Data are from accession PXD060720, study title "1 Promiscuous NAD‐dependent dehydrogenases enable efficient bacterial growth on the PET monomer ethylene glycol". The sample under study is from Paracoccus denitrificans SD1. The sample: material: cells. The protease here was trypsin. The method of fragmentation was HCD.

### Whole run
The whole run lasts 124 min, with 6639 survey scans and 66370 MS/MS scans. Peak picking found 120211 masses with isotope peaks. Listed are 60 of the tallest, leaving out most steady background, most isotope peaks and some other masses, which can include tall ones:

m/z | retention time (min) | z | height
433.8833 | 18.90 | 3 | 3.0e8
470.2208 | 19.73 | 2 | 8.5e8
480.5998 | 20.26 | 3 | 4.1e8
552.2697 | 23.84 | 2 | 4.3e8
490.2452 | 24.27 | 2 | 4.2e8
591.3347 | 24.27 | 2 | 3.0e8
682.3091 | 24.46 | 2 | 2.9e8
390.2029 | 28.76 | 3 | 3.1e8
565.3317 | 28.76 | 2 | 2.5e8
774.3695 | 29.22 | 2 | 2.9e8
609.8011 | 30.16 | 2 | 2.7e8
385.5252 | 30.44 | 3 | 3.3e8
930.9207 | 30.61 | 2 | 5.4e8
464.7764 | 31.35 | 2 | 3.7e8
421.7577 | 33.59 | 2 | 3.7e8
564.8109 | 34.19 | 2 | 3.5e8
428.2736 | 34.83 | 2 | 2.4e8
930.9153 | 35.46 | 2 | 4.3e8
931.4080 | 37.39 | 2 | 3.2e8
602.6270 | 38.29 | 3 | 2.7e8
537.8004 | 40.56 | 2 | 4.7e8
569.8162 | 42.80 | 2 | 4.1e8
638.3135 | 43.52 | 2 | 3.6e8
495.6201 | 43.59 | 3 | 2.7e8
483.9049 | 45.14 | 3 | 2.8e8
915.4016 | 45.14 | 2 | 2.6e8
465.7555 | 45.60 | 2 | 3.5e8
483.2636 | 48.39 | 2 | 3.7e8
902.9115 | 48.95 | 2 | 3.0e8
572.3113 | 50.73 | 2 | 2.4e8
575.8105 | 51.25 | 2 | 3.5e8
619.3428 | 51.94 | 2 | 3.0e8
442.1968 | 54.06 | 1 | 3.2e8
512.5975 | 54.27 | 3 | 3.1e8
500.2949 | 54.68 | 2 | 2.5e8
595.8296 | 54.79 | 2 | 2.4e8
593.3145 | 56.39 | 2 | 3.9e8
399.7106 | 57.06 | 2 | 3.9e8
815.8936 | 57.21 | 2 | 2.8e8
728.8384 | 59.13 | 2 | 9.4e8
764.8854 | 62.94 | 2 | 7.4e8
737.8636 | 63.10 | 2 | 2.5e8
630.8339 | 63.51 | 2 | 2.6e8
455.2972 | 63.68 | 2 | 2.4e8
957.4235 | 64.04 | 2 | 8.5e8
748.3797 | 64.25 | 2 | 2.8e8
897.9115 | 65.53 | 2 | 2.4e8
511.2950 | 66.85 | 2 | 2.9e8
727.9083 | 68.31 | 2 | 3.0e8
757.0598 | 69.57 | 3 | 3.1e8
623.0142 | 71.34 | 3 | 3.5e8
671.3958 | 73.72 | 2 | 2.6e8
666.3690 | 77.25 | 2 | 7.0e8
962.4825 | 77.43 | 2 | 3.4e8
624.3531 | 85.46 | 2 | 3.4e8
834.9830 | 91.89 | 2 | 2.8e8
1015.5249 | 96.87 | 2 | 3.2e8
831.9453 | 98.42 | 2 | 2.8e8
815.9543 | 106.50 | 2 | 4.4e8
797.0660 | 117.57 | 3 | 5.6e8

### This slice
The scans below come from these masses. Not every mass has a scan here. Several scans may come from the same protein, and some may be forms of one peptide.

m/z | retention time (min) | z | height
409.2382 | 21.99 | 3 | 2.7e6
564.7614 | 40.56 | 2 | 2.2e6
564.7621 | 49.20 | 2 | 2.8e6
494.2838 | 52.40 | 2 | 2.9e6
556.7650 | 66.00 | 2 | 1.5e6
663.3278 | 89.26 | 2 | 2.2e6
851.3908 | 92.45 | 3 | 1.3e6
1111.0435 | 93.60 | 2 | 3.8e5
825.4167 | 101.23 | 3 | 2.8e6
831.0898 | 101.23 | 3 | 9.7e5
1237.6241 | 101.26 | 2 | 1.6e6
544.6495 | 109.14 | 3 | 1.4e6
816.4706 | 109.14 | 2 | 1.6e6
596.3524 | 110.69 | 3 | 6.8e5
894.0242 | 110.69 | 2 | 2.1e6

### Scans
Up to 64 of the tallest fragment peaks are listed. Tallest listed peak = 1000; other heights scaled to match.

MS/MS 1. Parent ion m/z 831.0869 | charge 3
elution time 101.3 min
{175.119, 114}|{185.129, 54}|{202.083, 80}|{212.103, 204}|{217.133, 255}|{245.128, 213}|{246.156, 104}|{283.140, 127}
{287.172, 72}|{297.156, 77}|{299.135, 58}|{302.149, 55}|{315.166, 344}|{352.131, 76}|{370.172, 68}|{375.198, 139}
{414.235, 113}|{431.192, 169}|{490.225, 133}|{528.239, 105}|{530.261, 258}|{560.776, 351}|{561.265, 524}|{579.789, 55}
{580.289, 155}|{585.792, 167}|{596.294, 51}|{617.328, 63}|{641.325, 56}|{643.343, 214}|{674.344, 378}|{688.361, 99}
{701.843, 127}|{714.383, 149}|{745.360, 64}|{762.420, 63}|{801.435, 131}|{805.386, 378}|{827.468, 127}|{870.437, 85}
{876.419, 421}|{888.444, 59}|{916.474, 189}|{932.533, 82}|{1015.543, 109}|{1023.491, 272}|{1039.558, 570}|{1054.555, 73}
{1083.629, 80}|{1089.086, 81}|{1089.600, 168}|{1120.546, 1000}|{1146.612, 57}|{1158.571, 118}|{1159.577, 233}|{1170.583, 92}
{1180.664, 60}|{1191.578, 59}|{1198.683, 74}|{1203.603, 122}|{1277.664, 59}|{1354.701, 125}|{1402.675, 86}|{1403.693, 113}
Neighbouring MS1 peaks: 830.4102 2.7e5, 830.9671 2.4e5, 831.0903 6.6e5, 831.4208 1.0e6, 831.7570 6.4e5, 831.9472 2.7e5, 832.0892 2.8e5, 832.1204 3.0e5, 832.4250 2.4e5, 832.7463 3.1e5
Peak labels: 1120.546 = y10+, 561.265 = y5+, 876.419 = y8+, 674.344 = y6+, 805.386 = y7+, 560.776 = y10++, 1023.491 = y9+, 217.133 = int. PF-CO, 245.128 = int. PF, 212.103 = int. PN, 431.192 = int. MIAD, 375.198 = y3+, 490.225 = y4+, 283.140 = int. PNA, 701.843 = y13++, 175.119 = y1+, 246.156 = y2+, 1402.675 = y13+, 370.172 = int. SPNA, 745.360 = y14++, 1191.578 = y11+, 299.135 = int. SPN, 185.129 = b2+, 596.294 = y11++
Putative peptide: LAP(+15.99)GFEVIGTSPNAPFAMIADEAR via the M+1 peak
Match confidence: moderate
Alternative assignments: LAPGFEVIGTSP(+15.99)NAPFAMIADEAR via the M+1 peak [very low]
The site of the modification is ambiguous.
Source protein: GMP synthase [glutamine-hydrolyzing] (guaA, A1B8B9)

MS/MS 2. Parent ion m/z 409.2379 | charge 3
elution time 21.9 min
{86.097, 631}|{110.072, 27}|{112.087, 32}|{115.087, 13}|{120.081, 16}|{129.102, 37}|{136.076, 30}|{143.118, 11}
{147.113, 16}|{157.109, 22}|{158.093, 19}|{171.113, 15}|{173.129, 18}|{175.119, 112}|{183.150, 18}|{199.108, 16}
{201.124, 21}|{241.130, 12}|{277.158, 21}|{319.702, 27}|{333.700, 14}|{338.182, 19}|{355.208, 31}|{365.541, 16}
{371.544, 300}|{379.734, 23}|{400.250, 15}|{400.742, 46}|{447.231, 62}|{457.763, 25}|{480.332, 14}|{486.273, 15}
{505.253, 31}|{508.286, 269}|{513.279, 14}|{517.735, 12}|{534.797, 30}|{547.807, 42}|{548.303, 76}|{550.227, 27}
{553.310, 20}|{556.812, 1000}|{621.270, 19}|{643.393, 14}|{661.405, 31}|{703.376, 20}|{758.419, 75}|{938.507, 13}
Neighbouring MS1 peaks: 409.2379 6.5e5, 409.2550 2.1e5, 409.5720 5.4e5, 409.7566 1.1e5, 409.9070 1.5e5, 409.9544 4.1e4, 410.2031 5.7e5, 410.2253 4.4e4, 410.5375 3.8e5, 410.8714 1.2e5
Peak labels: 556.812 = y10++, 86.097 = L/I immonium, 371.544 = y10+++, 508.286 = y9++, 175.119 = y1+, 548.303 = y10-NH3++, 758.419 = y7+, 447.231 = y4+, 547.807 = y10-H2O++, 112.087 = R-NH3 immonium, 355.208 = int. PTR, 457.763 = y8++, 157.109 = y1-H2O+, 553.310 = int. PTRPT, 158.093 = y1-NH3+, 183.150 = a2+, 199.108 = int. PT, 171.113 = int. LG, 333.700 = b6++, 143.118 = int. LG-CO
Putative peptide: IPTRPTLGSQR
Match confidence: very high
Source protein: Class I peptide chain release factor (Pden_0636, A1AZQ4)

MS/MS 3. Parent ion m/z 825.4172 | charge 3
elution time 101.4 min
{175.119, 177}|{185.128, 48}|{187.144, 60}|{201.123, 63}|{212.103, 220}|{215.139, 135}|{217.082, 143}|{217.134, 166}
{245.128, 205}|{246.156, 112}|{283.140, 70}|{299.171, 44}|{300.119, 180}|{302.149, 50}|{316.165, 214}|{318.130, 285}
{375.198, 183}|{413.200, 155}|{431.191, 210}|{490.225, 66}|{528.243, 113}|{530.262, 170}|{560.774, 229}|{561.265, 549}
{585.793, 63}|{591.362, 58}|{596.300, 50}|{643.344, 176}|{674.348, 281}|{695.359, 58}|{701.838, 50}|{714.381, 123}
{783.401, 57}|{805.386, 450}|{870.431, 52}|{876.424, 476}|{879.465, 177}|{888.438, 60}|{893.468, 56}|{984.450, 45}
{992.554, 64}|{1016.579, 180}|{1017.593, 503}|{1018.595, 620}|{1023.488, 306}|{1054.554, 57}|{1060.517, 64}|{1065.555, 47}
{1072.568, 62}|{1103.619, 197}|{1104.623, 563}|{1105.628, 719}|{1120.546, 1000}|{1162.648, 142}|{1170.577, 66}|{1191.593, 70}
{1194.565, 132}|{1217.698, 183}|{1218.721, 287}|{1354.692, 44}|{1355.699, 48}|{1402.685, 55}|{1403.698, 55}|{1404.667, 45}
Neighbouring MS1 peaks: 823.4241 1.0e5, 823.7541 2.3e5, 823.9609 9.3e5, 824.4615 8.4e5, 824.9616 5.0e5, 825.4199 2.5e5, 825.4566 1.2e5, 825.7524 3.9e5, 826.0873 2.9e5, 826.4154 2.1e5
Peak labels: 1120.546 = y10+, 561.265 = y5+, 876.424 = y8+, 805.386 = y7+, 1023.488 = y9+, 674.348 = y6+, 560.774 = y10++, 316.165 = int. APF, 431.191 = int. PGFE, 375.198 = y3+, 175.119 = y1+, 643.344 = int. PGFEVI, 530.262 = int. PGFEV, 714.381 = b7+, 246.156 = y2+, 1191.593 = y11+, 283.140 = int. PNA, 490.225 = y4+, 1072.568 = b11+, 1054.554 = b11-H2O+, 1403.698 = y13+ iso1, 1402.685 = y13+, 302.149 = int. PGF, 596.300 = y11++, 701.838 = y13++, 185.128 = b2+, 1355.699 = b14+ iso1, 1354.692 = b14+
Putative peptide: LAPGFEVIGTSPNAPFAMIADEAR
Match confidence: very high
Source protein: GMP synthase [glutamine-hydrolyzing] (guaA, A1B8B9)

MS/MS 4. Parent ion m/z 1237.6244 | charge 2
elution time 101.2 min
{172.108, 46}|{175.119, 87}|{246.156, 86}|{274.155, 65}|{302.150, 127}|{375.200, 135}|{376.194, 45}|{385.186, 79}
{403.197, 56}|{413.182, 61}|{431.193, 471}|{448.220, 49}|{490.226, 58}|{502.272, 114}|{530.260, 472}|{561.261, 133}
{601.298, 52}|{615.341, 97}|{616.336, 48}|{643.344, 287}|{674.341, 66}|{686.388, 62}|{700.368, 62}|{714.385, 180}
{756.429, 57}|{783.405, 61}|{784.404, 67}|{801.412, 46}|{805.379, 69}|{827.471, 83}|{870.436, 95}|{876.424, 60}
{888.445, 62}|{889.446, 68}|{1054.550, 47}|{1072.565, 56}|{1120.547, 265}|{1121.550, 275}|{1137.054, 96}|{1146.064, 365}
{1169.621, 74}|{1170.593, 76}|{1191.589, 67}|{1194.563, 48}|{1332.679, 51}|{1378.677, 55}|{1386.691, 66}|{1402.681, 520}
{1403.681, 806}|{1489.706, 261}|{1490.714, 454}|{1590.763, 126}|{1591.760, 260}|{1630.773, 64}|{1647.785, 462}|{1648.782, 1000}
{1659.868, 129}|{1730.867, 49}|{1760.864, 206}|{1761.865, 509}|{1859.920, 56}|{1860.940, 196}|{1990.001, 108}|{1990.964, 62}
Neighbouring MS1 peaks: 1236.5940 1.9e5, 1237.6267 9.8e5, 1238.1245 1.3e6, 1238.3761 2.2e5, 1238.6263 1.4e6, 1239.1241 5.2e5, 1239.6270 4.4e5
The same neutral mass as scan 3, at another charge and at about the same time. Shared peaks include scan 3's y4+, y5+, y6+, y7+, y8+, y10+, y11+ and y13+.
Peak labels: 1403.681 = y13+ iso1, 1402.681 = y13+, 530.260 = int. PGFEV, 431.193 = int. PGFE, 1647.785 = y16+, 1490.714 = y14+ iso1, 643.344 = int. PGFEVI, 1121.550 = y10+ iso1, 1120.547 = y10+, 1489.706 = y14+, 1760.864 = y17+, 714.385 = b7+, 375.200 = y3+, 561.261 = y5+, 302.150 = int. PGF, 1590.763 = y15+, 1137.054 = y22-NH3++, 175.119 = y1+, 246.156 = y2+, 827.471 = b8+, 1169.621 = b12+, 805.379 = y7+, 1191.589 = y11+, 674.341 = y6+, 1630.773 = y16-NH3+, 686.388 = a7+, 876.424 = y8+, 490.226 = y4+, 1072.565 = b11+, 1859.920 = y18+, 1054.550 = b11-H2O+
Putative peptide: LAPGFEVIGTSPNAPFAMIADEAR
Match confidence: very high
Source protein: GMP synthase [glutamine-hydrolyzing] (guaA, A1B8B9)

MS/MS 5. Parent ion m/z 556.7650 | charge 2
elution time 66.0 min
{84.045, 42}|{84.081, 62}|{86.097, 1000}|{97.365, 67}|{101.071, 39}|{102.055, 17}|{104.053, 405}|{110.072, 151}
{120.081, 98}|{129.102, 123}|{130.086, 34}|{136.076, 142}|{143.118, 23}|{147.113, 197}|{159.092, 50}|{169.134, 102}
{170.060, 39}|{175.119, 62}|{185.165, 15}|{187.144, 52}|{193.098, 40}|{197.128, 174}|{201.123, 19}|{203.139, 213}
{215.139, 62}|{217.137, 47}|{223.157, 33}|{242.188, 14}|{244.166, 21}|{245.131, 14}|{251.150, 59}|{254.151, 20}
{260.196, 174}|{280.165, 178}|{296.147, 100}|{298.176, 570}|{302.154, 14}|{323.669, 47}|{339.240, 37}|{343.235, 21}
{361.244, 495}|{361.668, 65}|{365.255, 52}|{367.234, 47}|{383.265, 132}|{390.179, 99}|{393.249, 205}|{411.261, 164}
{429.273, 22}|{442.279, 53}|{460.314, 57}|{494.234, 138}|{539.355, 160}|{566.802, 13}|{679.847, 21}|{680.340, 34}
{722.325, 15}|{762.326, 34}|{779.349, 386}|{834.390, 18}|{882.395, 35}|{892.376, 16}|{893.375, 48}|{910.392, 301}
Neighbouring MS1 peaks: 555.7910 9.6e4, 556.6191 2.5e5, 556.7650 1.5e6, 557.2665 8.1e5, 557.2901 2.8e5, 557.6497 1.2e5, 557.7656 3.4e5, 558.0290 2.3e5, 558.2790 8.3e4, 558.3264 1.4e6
Peak labels: 86.097 = L/I immonium, 104.053 = M immonium, 779.349 = b7+, 910.392 = b8+, 203.139 = y2+, 110.072 = H immonium, 494.234 = b4+, 296.147 = b5++, 390.179 = b7++, 361.668 = b6++, 251.150 = b2+, 217.137 = int. ML-CO, 84.045 = E-H2O immonium, 882.395 = a8+, 762.326 = b7-NH3+, 223.157 = a2+, 102.055 = E immonium, 892.376 = b8-H2O+, 722.325 = b6+, 302.154 = int. GML, 245.131 = int. ML
Putative peptide: HLENPMGMLA
Match confidence: very high
Source protein: Acetyltransferase component of pyruvate dehydrogenase complex (Pden_3890, A1B8W2)

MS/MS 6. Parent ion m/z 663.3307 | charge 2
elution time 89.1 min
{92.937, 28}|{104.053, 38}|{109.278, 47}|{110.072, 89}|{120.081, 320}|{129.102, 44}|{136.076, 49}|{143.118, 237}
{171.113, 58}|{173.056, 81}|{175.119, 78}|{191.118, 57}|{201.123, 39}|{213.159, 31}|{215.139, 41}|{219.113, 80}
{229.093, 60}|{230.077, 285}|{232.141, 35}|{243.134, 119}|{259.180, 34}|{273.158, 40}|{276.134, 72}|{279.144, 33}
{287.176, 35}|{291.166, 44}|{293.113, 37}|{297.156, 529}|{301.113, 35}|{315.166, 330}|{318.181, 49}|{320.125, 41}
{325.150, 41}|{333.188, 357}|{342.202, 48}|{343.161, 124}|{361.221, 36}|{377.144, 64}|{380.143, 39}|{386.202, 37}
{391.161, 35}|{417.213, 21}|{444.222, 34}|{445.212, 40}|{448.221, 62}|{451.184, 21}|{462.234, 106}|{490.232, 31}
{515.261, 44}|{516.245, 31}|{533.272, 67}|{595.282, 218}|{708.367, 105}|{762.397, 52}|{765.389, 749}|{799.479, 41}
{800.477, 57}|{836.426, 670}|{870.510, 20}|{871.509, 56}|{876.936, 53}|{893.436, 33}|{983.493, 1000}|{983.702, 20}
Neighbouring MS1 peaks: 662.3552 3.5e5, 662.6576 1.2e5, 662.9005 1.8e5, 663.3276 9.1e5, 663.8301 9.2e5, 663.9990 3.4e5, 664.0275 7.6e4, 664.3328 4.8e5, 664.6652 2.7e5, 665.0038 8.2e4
Peak labels: 983.493 = y9+, 765.389 = y7+, 836.426 = y8+, 333.188 = y3+, 315.166 = a4+, 120.081 = F immonium, 230.077 = b3+, 143.118 = int. GI-CO, 595.282 = y5+, 343.161 = b4+, 462.234 = a5+, 708.367 = y6+, 173.056 = b2+, 219.113 = int. FA, 175.119 = y1+, 276.134 = int. FAG, 171.113 = int. GI, 191.118 = int. FA-CO, 318.181 = int. GIF, 325.150 = b4-H2O+, 232.141 = y2+, 490.232 = b5+
Putative peptide: GDGIFAGLFDTGR
Match confidence: very high
Source protein: GMP synthase [glutamine-hydrolyzing] (guaA, A1B8B9)

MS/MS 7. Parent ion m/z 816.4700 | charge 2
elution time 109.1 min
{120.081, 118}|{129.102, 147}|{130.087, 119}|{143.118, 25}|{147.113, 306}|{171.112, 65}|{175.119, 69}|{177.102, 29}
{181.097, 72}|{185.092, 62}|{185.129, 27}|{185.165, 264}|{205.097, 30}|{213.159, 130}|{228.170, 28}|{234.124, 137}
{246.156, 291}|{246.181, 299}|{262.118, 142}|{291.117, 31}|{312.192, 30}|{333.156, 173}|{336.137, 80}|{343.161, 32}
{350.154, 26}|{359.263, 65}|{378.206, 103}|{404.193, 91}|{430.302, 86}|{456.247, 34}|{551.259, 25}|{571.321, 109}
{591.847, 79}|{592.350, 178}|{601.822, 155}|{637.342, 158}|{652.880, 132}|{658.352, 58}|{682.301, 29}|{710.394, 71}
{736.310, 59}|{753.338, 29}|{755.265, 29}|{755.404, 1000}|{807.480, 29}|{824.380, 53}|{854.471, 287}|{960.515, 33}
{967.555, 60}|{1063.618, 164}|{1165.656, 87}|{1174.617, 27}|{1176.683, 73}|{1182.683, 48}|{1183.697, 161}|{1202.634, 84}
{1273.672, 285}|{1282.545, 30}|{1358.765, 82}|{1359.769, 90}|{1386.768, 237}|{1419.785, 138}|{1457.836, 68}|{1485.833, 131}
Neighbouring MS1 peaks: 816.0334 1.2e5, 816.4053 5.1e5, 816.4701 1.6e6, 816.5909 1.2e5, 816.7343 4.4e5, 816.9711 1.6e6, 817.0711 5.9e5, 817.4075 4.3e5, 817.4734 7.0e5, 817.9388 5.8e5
Peak labels: 147.113 = y1+, 246.181 = y2+, 1273.672 = b13+, 185.165 = a2+, 1386.768 = b14+, 1063.618 = y10+, 129.102 = y1-H2O+, 1419.785 = y14+, 652.880 = y13++, 1485.833 = b15+, 213.159 = b2+, 130.087 = y1-NH3+, 1359.769 = a14+ iso1, 430.302 = y4+, 1202.634 = b12+, 1358.765 = a14+, 1176.683 = y11+, 710.394 = y14++, 1457.836 = a15+, 359.263 = y3+, 456.247 = b5+, 807.480 = y7+, 228.170 = y2-H2O+
Putative peptide: VIDGALGAQLLEAIVK plus a sodium ion in place of a proton (+21.982 Da), site not determined
Match confidence: high
Source protein: Acetyltransferase component of pyruvate dehydrogenase complex (Pden_3890, A1B8W2)

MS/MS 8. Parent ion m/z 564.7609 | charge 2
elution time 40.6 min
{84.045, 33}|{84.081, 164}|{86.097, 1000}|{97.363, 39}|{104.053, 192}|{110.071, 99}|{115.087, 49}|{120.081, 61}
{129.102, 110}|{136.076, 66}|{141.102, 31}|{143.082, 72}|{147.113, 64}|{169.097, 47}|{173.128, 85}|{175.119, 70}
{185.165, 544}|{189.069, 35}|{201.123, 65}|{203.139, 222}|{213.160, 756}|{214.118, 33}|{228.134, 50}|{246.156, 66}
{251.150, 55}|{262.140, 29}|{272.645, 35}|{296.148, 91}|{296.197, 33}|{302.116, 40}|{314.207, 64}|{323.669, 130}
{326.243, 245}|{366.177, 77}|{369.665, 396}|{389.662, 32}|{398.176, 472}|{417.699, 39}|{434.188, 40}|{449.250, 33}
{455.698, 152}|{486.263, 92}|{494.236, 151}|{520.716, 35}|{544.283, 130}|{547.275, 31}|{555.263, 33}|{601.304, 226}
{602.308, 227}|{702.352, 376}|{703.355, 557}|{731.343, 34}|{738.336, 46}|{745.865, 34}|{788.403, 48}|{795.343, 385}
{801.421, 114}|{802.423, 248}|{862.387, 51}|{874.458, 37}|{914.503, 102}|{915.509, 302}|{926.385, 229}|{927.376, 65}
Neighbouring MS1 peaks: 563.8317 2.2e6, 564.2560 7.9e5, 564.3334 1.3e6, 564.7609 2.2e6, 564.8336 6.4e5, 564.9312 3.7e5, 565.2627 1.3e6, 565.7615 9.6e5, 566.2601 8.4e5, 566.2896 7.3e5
Compared with scan 5, this peptide measures about 15.99 Da heavier. The peaks in common include scan 5's b2+, b4+, b5++ and y2+. Moved by the same mass, divided by the ion's charge: that scan's b6++ to 369.665, b7+ to 795.343, b7++ to 398.176, b8+ to 926.385.
Peak labels: 86.097 = L/I immonium, 398.176 = b7++, 369.665 = b6++, 795.343 = b7+, 926.385 = b8+, 203.139 = y2+, 104.053 = M immonium, 494.236 = b4+, 110.071 = H immonium, 296.148 = b5++, 251.150 = b2+, 862.387 = b8-CH4SO+, 302.116 = int. PM(+15.99)G, 731.343 = b7-CH4SO+, 84.045 = E-H2O immonium, 389.662 = b7-NH3++
Putative peptide: HLENPM(+15.99)GMLA
Match confidence: very high
Source protein: Acetyltransferase component of pyruvate dehydrogenase complex (Pden_3890, A1B8W2)
Another precursor seems to contribute: LVLVTGPSGAGR/2 at m/z 563.83, with 175.119 = y1+, 213.160 = b2+, 326.243 = b3+, 544.283 = y6+, 601.304 = y7+, 702.352 = y8+, 801.421 = y9+, 914.503 = y10+

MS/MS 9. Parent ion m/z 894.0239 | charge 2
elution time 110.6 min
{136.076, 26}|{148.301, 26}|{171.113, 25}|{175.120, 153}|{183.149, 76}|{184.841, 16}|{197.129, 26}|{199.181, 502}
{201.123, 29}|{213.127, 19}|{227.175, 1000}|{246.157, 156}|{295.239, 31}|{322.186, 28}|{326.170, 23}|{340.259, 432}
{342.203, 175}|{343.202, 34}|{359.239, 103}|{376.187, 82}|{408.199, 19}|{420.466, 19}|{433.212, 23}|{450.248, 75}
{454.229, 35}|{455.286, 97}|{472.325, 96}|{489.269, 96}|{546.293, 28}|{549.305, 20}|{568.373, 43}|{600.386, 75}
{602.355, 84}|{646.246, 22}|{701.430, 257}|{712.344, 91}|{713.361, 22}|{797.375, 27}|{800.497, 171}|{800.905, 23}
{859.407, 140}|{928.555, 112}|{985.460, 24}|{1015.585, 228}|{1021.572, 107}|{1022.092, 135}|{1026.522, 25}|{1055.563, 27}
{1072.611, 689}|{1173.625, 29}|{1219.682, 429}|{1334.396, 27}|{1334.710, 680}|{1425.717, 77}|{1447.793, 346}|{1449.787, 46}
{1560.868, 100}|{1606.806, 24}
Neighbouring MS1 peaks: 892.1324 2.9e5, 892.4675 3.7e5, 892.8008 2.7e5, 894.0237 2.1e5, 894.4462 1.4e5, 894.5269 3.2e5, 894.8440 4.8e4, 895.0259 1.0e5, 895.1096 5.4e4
Peak labels: 227.175 = b2+, 1072.611 = y10+, 1334.710 = y12+, 199.181 = a2+, 340.259 = b3+, 1219.682 = y11+, 1447.793 = y13+, 701.430 = y6+, 1015.585 = y9+, 342.203 = int. IID, 800.497 = y7+, 246.157 = y2+, 175.120 = y1+, 928.555 = y8+, 359.239 = y3+, 1560.868 = y14+, 455.286 = int. LIID, 472.325 = y4+, 489.269 = int. IIDF, 376.187 = int. IDF, 600.386 = y5+, 568.373 = b5+, 201.123 = int. VT
Putative peptide: LLIIDFGSQVTQLIAR
Match confidence: very high
Source protein: GMP synthase [glutamine-hydrolyzing] (guaA, A1B8B9)

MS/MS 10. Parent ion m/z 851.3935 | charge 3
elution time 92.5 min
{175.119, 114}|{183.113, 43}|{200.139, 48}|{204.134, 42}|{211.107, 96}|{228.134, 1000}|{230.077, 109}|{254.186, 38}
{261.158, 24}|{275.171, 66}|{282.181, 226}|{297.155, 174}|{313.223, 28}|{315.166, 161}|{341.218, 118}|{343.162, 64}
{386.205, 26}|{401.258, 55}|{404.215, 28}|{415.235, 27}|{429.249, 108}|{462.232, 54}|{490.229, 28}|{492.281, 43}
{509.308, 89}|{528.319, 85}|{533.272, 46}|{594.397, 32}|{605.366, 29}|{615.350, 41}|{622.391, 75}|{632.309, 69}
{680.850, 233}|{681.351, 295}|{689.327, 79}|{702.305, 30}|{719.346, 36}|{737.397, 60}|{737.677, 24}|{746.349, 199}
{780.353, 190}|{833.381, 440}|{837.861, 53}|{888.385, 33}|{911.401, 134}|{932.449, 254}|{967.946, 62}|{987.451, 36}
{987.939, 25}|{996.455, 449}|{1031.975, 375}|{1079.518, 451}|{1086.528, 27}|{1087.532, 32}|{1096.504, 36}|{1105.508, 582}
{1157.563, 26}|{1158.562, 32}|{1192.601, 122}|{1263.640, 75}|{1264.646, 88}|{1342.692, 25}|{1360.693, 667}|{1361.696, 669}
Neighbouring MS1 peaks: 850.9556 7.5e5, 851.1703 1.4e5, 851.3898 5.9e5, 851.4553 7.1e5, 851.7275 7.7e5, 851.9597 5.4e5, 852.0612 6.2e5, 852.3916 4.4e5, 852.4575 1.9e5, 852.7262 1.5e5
Compared with scan 6, this peptide measures about 1226.51 Da heavier. The peaks in common include scan 6's b3+, b4+, b5+ and y1+.
Peak labels: 1105.508 = y19++, 996.455 = y17++, 1031.975 = y18++, 780.353 = y13++, 315.166 = a4+, 911.401 = y15++, 175.119 = y1+, 230.077 = b3+, 343.162 = b4+, 967.946 = y16++, 462.232 = a5+, 837.861 = y14++, 1096.504 = y19-H2O++, 987.451 = y8+, 888.385 = y7+, 702.305 = y6+, 490.229 = b5+, 987.939 = y17-NH3++
Putative peptide: GDGIFAGLFDTGREEVWMSHGDR
Match confidence: very high
Source protein: GMP synthase [glutamine-hydrolyzing] (guaA, A1B8B9)
Another precursor seems to contribute: LNIPAIFVSGGPMEAGK/2 at m/z 850.95, with 204.134 = y2+, 228.134 = b2+, 275.171 = y3+, 341.218 = b3+, 404.215 = y4+, 509.308 = b5+, 622.391 = b6+, 632.309 = y6+, 689.327 = y7+, 746.349 = y8+, 833.381 = y9+, 932.449 = y10+, 1079.518 = y11+, 1192.601 = y12+, 1263.640 = y13+, 1360.693 = y14+

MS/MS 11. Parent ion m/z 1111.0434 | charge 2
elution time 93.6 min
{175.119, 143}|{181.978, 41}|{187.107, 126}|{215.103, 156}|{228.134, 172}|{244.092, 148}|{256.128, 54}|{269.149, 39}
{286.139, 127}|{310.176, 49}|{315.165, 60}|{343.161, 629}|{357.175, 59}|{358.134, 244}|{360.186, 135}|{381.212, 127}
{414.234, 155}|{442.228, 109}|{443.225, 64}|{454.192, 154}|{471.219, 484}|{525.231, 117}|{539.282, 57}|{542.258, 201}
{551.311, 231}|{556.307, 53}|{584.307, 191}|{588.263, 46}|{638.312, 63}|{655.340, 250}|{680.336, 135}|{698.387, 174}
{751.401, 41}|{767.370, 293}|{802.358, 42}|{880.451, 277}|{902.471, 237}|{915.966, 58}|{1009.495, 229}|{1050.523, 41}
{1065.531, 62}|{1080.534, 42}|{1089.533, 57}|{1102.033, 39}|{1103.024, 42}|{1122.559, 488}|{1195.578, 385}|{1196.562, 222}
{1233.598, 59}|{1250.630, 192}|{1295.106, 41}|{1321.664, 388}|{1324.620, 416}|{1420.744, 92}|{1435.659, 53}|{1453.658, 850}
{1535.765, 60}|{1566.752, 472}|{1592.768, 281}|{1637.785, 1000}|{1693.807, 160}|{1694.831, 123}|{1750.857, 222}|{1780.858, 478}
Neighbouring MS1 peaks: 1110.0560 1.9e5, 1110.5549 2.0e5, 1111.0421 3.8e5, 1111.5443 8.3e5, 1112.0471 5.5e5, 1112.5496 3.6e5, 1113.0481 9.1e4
Peak labels: 1637.785 = y13+, 1453.658 = y11+, 343.161 = b3+, 471.219 = b4+, 1566.752 = y12+, 1324.620 = y10+, 1195.578 = y9+, 767.370 = y6+, 880.451 = y7+, 655.340 = b6+, 358.134 = int. NDQ, 1009.495 = y8+, 1750.857 = y14+, 584.307 = b5+, 228.134 = b2+, 454.192 = b4-NH3+, 244.092 = int. DQ, 175.119 = y1+, 680.336 = y5+, 443.225 = a4+, 638.312 = b6-NH3+, 315.165 = a3+, 357.175 = int. DQI, 556.307 = a5+, 1435.659 = y11-H2O+, 751.401 = b7-NH3+, 1102.033 = precursor-H2O++
Putative peptide: INDQIAIEEWELSEQFTR
Match confidence: very high
Source protein: Class I peptide chain release factor (Pden_0636, A1AZQ4)
Another precursor seems to contribute: DVAGVSTGDVAQGYGFFGLAYK/2 at m/z 1111.54, with 215.103 = b2+, 286.139 = b3+, 310.176 = y2+, 381.212 = y3+, 442.228 = b5+, 698.387 = y6+, 802.358 = b9+, 902.471 = y8+, 1122.559 = y10+, 1321.664 = y12+, 1592.768 = y15+, 1780.858 = y17+

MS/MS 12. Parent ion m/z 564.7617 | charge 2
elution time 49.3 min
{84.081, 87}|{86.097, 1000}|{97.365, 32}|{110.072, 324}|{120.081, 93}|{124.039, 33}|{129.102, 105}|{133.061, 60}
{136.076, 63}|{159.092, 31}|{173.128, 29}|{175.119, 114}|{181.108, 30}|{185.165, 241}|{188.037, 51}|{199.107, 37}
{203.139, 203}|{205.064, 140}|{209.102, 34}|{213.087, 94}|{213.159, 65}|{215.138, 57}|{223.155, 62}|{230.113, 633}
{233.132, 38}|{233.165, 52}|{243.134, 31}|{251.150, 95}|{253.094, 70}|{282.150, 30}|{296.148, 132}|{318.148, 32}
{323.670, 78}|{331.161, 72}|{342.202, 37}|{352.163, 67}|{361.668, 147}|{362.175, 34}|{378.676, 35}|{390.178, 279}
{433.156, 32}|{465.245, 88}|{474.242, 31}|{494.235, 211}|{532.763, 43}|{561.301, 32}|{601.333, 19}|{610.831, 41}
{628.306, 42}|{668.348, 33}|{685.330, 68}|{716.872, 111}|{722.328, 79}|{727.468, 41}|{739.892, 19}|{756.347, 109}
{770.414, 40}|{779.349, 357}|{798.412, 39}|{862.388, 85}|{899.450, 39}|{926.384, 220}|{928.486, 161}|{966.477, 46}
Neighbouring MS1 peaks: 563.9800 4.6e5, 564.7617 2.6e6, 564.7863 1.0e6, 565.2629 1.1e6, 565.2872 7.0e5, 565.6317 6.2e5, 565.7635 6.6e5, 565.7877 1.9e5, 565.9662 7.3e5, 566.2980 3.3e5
Same precursor as scan 8, but 9 min later. A modification may sit on another residue here, which would move the fragments between the two sites. The peaks in common include scan 8's b2+, b4+, b5++, b8+ and y2+.
Peak labels: 86.097 = L/I immonium, 779.349 = b7+, 110.072 = H immonium, 390.178 = b7++, 926.384 = b8+, 494.235 = b4+, 203.139 = y2+, 361.668 = b6++, 205.064 = int. GM(+15.99), 296.148 = b5++, 251.150 = b2+, 862.388 = b8-CH4SO+, 722.328 = b6+, 685.330 = y7-CH4SO+, 223.155 = a2+, 215.138 = int. LE-CO, 532.763 = precursor-CH4SO++, 433.156 = int. PMGM(+15.99), 318.148 = int. GM(+15.99)L, 243.134 = int. LE
Putative peptide: HLENPMGM(+15.99)LA
Match confidence: very high
Source protein: Acetyltransferase component of pyruvate dehydrogenase complex (Pden_3890, A1B8W2)

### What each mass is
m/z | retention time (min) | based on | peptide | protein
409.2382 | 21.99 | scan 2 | IPTRPTLGSQR | Class I peptide chain release factor (A1AZQ4)
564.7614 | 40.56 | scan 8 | HLENPM(+15.99)GMLA | Acetyltransferase component of pyruvate dehydrogenase complex (A1B8W2)
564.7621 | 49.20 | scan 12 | HLENPMGM(+15.99)LA | Acetyltransferase component of pyruvate dehydrogenase complex (A1B8W2)
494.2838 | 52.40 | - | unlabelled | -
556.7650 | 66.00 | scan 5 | HLENPMGMLA | Acetyltransferase component of pyruvate dehydrogenase complex (A1B8W2)
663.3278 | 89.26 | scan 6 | GDGIFAGLFDTGR | guaA
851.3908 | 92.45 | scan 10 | GDGIFAGLFDTGREEVWMSHGDR | guaA
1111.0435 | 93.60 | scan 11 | INDQIAIEEWELSEQFTR | Class I peptide chain release factor (A1AZQ4)
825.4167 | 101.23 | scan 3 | LAPGFEVIGTSPNAPFAMIADEAR | guaA
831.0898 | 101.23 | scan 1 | LAP(+15.99)GFEVIGTSPNAPFAMIADEAR via the M+1 peak (site uncertain) | guaA
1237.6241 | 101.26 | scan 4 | LAPGFEVIGTSPNAPFAMIADEAR | guaA
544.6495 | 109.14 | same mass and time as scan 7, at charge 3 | VIDGALGAQLLEAIVK with a sodium ion in place of a proton (+21.982 Da) (unlocalised) | Acetyltransferase component of pyruvate dehydrogenase complex (A1B8W2)
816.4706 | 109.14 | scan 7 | VIDGALGAQLLEAIVK with a sodium ion in place of a proton (+21.982 Da) (unlocalised) | Acetyltransferase component of pyruvate dehydrogenase complex (A1B8W2)
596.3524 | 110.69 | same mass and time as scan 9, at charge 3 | LLIIDFGSQVTQLIAR | guaA
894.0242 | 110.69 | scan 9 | LLIIDFGSQVTQLIAR | guaA

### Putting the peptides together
- Scans 1, 3, 4, 6, 9 and 10: 4 peptides of GMP synthase [glutamine-hydrolyzing] (guaA, A1B8B9). These scans cover residues 7-22, 119-141 and 145-168 of its 519 residues.
- Scans 2 and 11: 2 peptides of Class I peptide chain release factor (Pden_0636, A1AZQ4). These scans cover residues 4-21 and 107-117 of its 143 residues.
- Scans 5, 7, 8 and 12: 2 peptides of Acetyltransferase component of pyruvate dehydrogenase complex (Pden_3890, A1B8W2). These scans cover residues 409-434 of its 434 residues.